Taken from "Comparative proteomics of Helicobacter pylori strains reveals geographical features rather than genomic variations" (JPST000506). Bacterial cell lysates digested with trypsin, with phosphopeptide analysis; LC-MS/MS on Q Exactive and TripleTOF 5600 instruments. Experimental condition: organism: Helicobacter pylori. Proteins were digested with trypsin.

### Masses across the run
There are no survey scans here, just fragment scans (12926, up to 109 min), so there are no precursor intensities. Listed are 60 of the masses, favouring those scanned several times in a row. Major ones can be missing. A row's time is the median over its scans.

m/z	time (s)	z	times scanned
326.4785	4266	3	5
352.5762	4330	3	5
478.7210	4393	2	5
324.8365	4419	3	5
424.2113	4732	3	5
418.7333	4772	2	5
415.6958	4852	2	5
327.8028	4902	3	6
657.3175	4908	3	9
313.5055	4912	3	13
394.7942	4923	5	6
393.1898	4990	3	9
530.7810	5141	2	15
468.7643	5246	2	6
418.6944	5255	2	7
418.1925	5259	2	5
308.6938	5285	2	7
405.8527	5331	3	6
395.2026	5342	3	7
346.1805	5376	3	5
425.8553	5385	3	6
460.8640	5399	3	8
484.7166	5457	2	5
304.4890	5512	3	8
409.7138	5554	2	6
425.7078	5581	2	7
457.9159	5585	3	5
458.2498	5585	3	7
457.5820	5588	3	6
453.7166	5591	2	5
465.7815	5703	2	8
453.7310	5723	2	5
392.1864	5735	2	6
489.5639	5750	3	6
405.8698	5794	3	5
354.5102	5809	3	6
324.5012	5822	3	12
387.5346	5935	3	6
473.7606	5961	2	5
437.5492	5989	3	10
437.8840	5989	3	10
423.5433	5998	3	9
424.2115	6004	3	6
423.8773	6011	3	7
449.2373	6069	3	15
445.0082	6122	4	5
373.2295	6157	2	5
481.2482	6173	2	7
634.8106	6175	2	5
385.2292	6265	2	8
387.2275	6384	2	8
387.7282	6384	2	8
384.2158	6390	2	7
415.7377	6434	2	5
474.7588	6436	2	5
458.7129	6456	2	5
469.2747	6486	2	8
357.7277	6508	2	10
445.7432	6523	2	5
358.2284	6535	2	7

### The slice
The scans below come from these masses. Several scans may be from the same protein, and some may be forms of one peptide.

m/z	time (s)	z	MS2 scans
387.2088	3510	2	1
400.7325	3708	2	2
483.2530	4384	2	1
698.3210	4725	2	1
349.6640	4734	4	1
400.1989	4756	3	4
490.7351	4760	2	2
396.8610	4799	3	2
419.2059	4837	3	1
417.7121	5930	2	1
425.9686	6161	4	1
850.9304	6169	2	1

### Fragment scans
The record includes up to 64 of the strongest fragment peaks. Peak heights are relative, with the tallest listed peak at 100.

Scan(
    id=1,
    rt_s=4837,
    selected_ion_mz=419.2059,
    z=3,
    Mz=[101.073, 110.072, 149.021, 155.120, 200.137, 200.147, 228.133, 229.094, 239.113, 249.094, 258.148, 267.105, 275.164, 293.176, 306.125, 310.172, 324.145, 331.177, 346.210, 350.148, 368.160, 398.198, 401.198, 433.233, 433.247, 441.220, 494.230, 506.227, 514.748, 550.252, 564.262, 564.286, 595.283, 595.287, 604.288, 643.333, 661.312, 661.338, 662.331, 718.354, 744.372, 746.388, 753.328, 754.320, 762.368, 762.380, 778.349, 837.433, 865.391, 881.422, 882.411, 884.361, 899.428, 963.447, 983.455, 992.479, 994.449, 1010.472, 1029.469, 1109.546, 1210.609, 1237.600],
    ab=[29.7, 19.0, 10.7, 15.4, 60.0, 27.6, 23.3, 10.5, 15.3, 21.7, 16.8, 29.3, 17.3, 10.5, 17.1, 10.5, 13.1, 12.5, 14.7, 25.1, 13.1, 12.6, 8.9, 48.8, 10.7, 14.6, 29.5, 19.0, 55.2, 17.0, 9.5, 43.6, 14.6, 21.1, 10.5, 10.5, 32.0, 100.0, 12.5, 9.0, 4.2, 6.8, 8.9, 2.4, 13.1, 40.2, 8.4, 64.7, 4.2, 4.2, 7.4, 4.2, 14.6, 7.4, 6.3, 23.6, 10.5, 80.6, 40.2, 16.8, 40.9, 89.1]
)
Proposed sequence: [Carbamidomethyl]-AVEHTPMSAQK, likely
Fragment annotation:
mz,ion
101.073,a1
110.072,immonium H
200.137,a2
228.133,b2
239.113,internal HT
258.148,y2-NH3
331.177,y6^2
346.210,y3
350.148,internal EHT-H2O
368.160,internal EHT
433.247,y4
441.220,y8-H2O^2
494.230,b4
506.227,y9-NH3^2
514.748,y9^2
564.286,y5
595.283,b5
643.333,y6-H2O
661.338,y6
744.372,y7-H2O
762.380,y7
881.422,y8-H2O
882.411,y8-NH3
899.428,y8
963.447,b9-H2O
1010.472,y9-H2O
1109.546,y10-H2O

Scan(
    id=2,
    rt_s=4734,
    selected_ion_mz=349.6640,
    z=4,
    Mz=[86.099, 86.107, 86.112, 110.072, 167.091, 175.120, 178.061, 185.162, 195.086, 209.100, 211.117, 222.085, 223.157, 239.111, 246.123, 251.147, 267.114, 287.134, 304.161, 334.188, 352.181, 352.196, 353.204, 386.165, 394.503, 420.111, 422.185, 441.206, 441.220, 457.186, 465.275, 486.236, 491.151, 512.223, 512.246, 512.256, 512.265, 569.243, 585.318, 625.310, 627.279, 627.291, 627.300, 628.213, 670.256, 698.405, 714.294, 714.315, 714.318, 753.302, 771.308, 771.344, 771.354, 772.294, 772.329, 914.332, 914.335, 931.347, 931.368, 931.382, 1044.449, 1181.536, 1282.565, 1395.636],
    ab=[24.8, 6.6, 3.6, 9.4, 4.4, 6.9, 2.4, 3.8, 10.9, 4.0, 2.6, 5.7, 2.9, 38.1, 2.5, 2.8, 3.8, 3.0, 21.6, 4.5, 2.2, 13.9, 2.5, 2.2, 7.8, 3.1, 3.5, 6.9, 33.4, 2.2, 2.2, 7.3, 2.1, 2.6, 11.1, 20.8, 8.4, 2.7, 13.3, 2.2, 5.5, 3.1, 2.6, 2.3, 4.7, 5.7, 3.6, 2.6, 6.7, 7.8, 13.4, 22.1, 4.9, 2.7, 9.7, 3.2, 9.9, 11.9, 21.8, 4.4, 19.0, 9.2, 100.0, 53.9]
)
Proposed sequence: ITHIC[Carbamidomethyl]GSDAHER, confident
Fragment annotation:
mz,ion
86.099,immonium L/I
110.072,immonium H
175.120,y1
211.117,internal TH-CO
239.111,internal TH
287.134,y2-NH3
304.161,y2
334.188,b3-H2O
352.196,b3
394.503,y10^3
441.220,y3
457.186,y8-H2O^2
465.275,b4
512.256,y4
625.310,b5
627.279,y5
714.318,y6
771.344,y7
914.335,y8-NH3
931.368,y8
1044.449,y9
1282.565,y11
1395.636,p

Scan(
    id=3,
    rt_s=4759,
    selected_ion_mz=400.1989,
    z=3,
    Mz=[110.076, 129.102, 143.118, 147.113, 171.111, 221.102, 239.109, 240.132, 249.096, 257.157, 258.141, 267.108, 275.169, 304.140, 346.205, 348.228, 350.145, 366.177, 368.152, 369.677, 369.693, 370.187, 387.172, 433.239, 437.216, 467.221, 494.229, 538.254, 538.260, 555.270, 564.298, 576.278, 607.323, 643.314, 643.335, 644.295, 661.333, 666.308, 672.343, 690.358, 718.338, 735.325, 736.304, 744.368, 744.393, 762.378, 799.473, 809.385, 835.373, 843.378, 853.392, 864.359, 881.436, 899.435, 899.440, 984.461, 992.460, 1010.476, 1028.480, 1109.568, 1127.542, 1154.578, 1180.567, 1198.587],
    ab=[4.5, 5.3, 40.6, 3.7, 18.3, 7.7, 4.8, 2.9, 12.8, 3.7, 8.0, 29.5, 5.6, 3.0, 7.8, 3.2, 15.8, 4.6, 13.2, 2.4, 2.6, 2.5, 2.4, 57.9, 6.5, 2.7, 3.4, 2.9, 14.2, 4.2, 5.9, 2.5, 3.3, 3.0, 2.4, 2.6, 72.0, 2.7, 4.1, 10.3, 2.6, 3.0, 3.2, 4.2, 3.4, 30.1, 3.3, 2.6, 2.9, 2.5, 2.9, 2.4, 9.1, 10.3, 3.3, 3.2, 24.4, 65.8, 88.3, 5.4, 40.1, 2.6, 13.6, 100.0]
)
Proposed sequence: AVEHTPMSAQK, confident
Fragment annotation:
mz,ion
129.102,y1-H2O
143.118,a2
147.113,y1
171.111,b2
249.096,internal EH-H2O
258.141,y2-NH3
267.108,internal EH
275.169,y2
346.205,y3
350.145,internal EHT-H2O
366.177,internal VEH
368.152,internal EHT
387.172,internal PMSA
433.239,y4
437.216,b4
467.221,internal VEHT
538.260,b5
555.270,y10-H2O^2
643.314,y6-H2O
661.333,y6
744.368,y7-H2O
762.378,y7
835.373,b8-H2O
853.392,b8
881.436,y8-H2O
899.440,y8
1010.476,y9-H2O
1028.480,y9
1127.542,y10
1198.587,p

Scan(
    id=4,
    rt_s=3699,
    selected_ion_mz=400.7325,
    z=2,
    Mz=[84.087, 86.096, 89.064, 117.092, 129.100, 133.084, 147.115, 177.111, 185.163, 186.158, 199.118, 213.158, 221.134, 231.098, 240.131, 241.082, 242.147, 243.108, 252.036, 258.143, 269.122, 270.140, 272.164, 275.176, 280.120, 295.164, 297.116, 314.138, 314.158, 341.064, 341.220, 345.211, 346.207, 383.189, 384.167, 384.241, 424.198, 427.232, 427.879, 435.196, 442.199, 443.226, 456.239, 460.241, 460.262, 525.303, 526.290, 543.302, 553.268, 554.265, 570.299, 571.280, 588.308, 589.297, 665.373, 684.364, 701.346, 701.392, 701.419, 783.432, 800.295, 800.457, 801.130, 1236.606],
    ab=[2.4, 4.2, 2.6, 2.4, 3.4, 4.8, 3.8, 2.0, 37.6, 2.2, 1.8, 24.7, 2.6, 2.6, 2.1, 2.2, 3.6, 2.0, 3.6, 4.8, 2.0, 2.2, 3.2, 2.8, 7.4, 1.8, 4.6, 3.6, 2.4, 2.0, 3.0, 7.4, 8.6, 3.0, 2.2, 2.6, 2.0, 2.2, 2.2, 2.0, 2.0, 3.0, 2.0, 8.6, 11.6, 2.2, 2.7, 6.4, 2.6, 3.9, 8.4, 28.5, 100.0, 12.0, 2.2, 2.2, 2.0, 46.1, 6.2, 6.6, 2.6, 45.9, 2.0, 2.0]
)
Proposed sequence: VLQNAQK, confident
Fragment annotation:
mz,ion
86.096,immonium L/I
129.100,y1-H2O
147.115,y1
185.163,a2
213.158,b2
242.147,internal LQ
243.108,internal QN
258.143,y2-NH3
275.176,y2
341.220,b3
346.207,y3
427.232,internal LQNA
443.226,y4-NH3
526.290,b5
571.280,y5-NH3
588.308,y5
684.364,y6-NH3
701.392,y6
800.457,p

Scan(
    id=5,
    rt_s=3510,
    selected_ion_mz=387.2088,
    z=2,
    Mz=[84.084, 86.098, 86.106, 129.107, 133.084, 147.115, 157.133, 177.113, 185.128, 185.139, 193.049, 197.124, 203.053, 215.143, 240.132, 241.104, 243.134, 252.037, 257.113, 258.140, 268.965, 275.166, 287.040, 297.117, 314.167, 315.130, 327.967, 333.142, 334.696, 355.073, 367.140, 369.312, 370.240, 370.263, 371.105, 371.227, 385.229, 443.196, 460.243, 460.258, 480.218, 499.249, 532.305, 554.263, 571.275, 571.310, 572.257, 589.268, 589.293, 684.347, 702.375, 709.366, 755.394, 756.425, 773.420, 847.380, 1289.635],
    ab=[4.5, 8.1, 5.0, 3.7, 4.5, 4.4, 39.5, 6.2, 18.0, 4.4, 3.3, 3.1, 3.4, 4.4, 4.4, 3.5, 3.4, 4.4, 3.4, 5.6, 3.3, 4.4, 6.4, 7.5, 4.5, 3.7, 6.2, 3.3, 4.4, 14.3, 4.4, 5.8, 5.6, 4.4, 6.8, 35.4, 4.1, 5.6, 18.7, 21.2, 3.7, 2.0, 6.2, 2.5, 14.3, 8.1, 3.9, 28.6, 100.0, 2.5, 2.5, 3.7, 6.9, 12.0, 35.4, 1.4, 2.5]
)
Proposed sequence: AIEGQQK, probable
Fragment annotation:
mz,ion
86.098,immonium L/I
147.115,y1
157.133,a2
185.128,b2
243.134,internal IE
258.140,y2-NH3
275.166,y2
297.117,internal EGQ-H2O
314.167,b3
315.130,internal EGQ
460.258,y4
499.249,b5
571.275,y5-H2O
572.257,y5-NH3
589.293,y5
702.375,y6

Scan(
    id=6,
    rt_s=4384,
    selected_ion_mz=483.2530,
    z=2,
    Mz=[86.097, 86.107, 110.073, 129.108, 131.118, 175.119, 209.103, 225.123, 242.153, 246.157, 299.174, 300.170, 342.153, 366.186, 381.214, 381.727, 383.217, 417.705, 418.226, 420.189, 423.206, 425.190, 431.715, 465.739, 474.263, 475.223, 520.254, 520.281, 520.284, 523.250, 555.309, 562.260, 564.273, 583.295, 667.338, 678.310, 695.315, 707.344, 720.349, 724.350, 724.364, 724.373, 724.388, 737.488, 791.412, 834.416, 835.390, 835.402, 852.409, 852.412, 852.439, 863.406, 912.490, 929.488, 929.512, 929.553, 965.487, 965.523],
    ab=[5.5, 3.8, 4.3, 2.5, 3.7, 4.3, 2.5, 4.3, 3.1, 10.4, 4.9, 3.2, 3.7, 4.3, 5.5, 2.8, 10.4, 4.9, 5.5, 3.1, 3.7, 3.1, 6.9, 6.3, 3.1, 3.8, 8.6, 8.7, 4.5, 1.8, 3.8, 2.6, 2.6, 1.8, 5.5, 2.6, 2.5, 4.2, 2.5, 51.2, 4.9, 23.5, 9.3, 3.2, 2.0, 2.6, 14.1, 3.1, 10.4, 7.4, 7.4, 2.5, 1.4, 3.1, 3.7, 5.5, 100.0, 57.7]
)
Proposed sequence: IQGFHHAR, confident
Fragment annotation:
mz,ion
86.097,immonium L/I
110.073,immonium H
175.119,y1
225.123,b2-NH3
242.153,b2
246.157,y2
299.174,b3
366.186,y3-NH3
383.217,y3
520.281,y4
583.295,b5
667.338,y5
707.344,y6-NH3
720.349,b6
724.364,y6
835.402,y7-NH3
852.412,y7

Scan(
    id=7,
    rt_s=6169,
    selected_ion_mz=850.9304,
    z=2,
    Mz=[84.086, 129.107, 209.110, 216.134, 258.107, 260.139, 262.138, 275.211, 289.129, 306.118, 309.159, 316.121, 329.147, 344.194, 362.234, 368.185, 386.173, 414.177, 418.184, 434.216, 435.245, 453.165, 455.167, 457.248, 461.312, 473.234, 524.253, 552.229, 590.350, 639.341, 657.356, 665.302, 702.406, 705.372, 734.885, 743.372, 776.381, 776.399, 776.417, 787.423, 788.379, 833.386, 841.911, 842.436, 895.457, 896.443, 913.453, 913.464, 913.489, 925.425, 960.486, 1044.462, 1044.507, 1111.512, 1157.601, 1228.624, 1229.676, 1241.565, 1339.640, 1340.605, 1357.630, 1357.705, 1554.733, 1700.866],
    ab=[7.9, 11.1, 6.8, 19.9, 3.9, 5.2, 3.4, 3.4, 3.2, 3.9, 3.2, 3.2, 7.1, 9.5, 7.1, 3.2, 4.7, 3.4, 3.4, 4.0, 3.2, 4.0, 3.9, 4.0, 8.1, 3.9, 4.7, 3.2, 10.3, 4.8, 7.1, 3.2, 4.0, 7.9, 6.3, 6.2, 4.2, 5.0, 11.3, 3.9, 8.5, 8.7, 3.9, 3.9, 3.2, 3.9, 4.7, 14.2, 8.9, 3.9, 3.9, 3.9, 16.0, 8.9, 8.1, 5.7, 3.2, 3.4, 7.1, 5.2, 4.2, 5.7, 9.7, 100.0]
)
Proposed sequence: SKQEALMHADEVSKK, confident
Fragment annotation:
mz,ion
216.134,b2
275.211,y2
329.147,internal QEA
344.194,b3
362.234,y3
455.167,internal MHAD
457.248,y8^2
461.312,y4
473.234,b4
590.350,y5
639.341,b6-H2O
657.356,b6
705.372,y6
743.372,y13^2
776.417,y7
842.436,p-NH3^2
895.457,y8-H2O
896.443,y8-NH3
913.464,y8
1044.507,y9
1111.512,b10
1157.601,y10
1228.624,y11
1339.640,b12
1357.705,y12
1554.733,b14
1700.866,p

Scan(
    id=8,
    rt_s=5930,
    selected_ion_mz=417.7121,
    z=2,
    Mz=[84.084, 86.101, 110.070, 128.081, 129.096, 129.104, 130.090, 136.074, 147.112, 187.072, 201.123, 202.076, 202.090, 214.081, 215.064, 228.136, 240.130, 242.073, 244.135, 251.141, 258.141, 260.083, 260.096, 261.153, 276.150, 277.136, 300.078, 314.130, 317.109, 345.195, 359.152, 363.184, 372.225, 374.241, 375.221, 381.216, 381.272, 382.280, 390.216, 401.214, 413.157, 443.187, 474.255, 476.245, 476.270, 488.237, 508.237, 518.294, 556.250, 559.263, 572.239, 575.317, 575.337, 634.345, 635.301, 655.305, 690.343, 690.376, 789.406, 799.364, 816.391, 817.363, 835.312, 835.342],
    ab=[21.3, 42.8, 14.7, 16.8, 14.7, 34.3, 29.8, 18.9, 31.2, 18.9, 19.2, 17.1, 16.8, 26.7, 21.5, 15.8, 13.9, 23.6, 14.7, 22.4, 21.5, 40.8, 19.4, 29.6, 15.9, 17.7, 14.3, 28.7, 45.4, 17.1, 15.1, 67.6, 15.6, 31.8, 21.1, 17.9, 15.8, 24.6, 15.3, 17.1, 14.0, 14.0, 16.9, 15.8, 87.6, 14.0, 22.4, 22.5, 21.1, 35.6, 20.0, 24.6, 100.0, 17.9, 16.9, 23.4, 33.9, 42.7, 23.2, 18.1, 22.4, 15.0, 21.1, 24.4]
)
Proposed sequence: [Carbamidomethyl]-SDVLSEK, likely; else SD[Carbamidomethyl]VLSEK, unlikely
The site of the modification is ambiguous.
Fragment annotation (first sequence):
mz,ion
147.112,y1
242.073,b2-H2O
258.141,y2-H2O
260.083,b2
276.150,y2
359.152,b3
363.184,y3
476.270,y4
559.263,b5
575.337,y5
690.376,y6

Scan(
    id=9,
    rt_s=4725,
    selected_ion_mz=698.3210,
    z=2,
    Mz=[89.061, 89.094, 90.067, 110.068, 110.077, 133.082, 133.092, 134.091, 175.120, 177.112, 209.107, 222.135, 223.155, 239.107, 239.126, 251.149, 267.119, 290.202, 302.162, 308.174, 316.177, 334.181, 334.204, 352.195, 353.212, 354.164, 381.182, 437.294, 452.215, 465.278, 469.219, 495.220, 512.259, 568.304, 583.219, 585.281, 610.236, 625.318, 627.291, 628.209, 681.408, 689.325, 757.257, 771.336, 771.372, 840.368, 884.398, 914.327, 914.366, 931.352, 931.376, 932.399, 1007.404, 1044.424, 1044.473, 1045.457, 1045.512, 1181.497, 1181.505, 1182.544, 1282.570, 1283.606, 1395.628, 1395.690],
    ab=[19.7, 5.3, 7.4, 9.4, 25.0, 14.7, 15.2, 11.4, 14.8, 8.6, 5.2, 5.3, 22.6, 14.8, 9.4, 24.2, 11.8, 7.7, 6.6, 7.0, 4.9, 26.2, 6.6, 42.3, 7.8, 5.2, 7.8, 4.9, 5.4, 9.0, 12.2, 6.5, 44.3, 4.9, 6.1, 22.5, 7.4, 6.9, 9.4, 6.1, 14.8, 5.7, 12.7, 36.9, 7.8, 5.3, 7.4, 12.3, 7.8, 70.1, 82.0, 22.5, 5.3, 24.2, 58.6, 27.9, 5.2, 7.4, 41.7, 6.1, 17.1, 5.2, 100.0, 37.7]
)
Same neutral mass as scan 2, in a different charge state and at about the same time. The peaks in common include scan 2's b4, b5, y1, y4, y5, y7, y8 and y11.
Proposed sequence: ITHIC[Carbamidomethyl]GSDAHER, confident
Fragment annotation:
mz,ion
175.120,y1
334.181,b3-H2O
352.195,b3
465.278,b4
469.219,b9-H2O^2
512.259,y4
625.318,b5
627.291,y5
689.325,p-H2O^2
771.336,y7
884.398,b8
914.327,y8-NH3
931.376,y8
1044.473,y9
1181.505,y10
1282.570,y11

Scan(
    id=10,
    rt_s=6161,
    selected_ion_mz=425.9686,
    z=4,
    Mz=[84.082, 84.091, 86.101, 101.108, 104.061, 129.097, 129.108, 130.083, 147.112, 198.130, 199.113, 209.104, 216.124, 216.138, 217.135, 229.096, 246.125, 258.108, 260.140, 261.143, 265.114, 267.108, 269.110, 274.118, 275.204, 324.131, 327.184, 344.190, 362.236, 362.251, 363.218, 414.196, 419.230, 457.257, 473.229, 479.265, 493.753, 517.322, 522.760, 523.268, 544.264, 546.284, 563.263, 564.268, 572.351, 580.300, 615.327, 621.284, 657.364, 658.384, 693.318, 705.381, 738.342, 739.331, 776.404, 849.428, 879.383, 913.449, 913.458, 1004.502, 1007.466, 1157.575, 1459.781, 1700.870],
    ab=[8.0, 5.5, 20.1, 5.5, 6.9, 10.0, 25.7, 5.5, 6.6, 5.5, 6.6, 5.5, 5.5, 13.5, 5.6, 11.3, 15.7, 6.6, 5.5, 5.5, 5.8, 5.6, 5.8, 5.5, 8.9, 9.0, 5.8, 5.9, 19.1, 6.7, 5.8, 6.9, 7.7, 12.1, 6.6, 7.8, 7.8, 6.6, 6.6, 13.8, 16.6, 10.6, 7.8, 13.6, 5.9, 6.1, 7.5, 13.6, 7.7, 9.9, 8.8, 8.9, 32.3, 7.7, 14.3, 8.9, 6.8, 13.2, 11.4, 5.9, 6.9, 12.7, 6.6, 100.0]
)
The same neutral mass as scan 7, at another charge and at about the same time. Recurring here: that scan's b3, b4, b6, y2, y3, y6, y7 and y8.
Proposed sequence: SKQEALMHADEVSKK, confident
Fragment annotation:
mz,ion
101.108,immonium K
130.083,y1-NH3
147.112,y1
216.138,b2
275.204,y2
344.190,b3
362.236,y3
414.196,b11^3
473.229,b4
522.760,y9^2
544.264,b5
572.351,y5-H2O
657.364,b6
705.381,y6
776.404,y7
913.458,y8
1157.575,y10

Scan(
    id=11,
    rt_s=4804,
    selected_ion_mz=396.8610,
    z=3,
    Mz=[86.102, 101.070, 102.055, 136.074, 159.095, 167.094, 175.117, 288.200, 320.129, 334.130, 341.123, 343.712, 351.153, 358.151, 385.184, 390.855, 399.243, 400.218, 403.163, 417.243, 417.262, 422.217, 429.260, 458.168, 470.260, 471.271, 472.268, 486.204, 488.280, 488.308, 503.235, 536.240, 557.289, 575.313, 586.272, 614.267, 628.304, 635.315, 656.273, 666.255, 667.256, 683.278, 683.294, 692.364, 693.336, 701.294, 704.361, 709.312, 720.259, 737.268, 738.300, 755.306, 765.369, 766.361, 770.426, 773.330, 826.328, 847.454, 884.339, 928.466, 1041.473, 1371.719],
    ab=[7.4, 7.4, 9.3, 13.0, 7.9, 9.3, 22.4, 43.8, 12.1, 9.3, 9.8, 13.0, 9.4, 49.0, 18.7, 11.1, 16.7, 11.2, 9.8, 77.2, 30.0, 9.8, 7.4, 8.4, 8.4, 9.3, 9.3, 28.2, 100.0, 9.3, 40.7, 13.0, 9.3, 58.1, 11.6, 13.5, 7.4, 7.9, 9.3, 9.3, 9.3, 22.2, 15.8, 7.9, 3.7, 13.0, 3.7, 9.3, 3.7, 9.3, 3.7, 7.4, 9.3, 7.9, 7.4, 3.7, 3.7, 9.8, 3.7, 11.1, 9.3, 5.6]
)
Proposed sequence: [Carbamidomethyl]-YHQQSAEIR, possible; else YH[Carbamidomethyl]QQSAEIR, unlikely
The site of the modification is ambiguous.
Fragment annotation (first sequence):
mz,ion
101.070,immonium Q
102.055,immonium E
136.074,immonium Y
175.117,y1
288.200,y2
351.153,b5^2
358.151,b2
390.855,p-H2O^3
400.218,y3-NH3
417.243,y3
486.204,b3
488.280,y4
575.313,y5
586.272,a4
614.267,b4
683.294,b5-H2O
701.294,b5
755.306,b6-NH3
884.339,b7-NH3

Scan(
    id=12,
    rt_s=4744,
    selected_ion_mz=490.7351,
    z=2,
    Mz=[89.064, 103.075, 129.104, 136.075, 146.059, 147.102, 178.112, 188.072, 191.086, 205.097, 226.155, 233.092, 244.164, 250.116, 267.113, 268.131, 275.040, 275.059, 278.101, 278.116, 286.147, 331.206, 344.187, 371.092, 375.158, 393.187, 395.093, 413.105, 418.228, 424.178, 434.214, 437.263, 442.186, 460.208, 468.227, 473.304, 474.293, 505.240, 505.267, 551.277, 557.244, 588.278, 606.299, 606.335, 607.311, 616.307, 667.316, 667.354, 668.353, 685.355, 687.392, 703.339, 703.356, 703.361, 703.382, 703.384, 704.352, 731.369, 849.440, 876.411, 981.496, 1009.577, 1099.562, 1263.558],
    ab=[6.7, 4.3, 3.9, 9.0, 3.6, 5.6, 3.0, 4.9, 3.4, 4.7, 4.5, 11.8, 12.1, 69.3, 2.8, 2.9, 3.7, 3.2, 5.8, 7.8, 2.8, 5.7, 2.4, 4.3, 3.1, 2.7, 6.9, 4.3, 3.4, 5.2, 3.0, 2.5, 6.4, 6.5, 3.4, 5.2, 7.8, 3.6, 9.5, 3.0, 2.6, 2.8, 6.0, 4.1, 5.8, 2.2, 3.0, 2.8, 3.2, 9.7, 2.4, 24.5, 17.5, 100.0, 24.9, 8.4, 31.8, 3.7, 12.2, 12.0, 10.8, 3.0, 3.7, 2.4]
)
Proposed sequence: NYPTSSSPK, confident
Fragment annotation:
mz,ion
136.075,immonium Y
226.155,y2-H2O
244.164,y2
250.116,a2
278.116,b2
418.228,y4
505.267,y5
606.299,y6
685.355,y7-H2O
703.361,y7

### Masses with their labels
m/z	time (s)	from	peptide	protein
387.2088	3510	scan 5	AIEGQQK	rplC
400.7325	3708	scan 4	VLQNAQK	5'-nucleotidase, lipoprotein e(P4) family (A0ABD7CDB6)
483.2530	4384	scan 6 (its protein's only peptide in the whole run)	IQGFHHAR	Glycosyltransferase family 4 protein (A0AAW8XEY9) (rests on one peptide)
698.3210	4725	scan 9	ITHIC[Carbamidomethyl]GSDAHER	murG
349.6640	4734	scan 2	ITHIC[Carbamidomethyl]GSDAHER	murG
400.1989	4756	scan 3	AVEHTPMSAQK	SPOR domain-containing protein (A0A7K1NY59)
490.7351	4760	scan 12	NYPTSSSPK	purD
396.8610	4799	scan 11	[Carbamidomethyl]-YHQQSAEIR (uncertain)	5'-nucleotidase, lipoprotein e(P4) family (A0ABD7CDB6), if the peptide is right
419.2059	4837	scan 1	[Carbamidomethyl]-AVEHTPMSAQK (uncertain)	SPOR domain-containing protein (A0A7K1NY59), if the peptide is right
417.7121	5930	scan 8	[Carbamidomethyl]-SDVLSEK (site uncertain)	exbB
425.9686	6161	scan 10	SKQEALMHADEVSKK	SPOR domain-containing protein (A0A7K1NY59)
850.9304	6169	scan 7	SKQEALMHADEVSKK	SPOR domain-containing protein (A0A7K1NY59)

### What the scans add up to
- Scans 3, 7 and 10: 2 peptides of SPOR domain-containing protein (F7218_00255, A0A7K1NY59). These scans cover residues 133-143 and 245-259 of its 269 residues. Scan 1 may belong here too.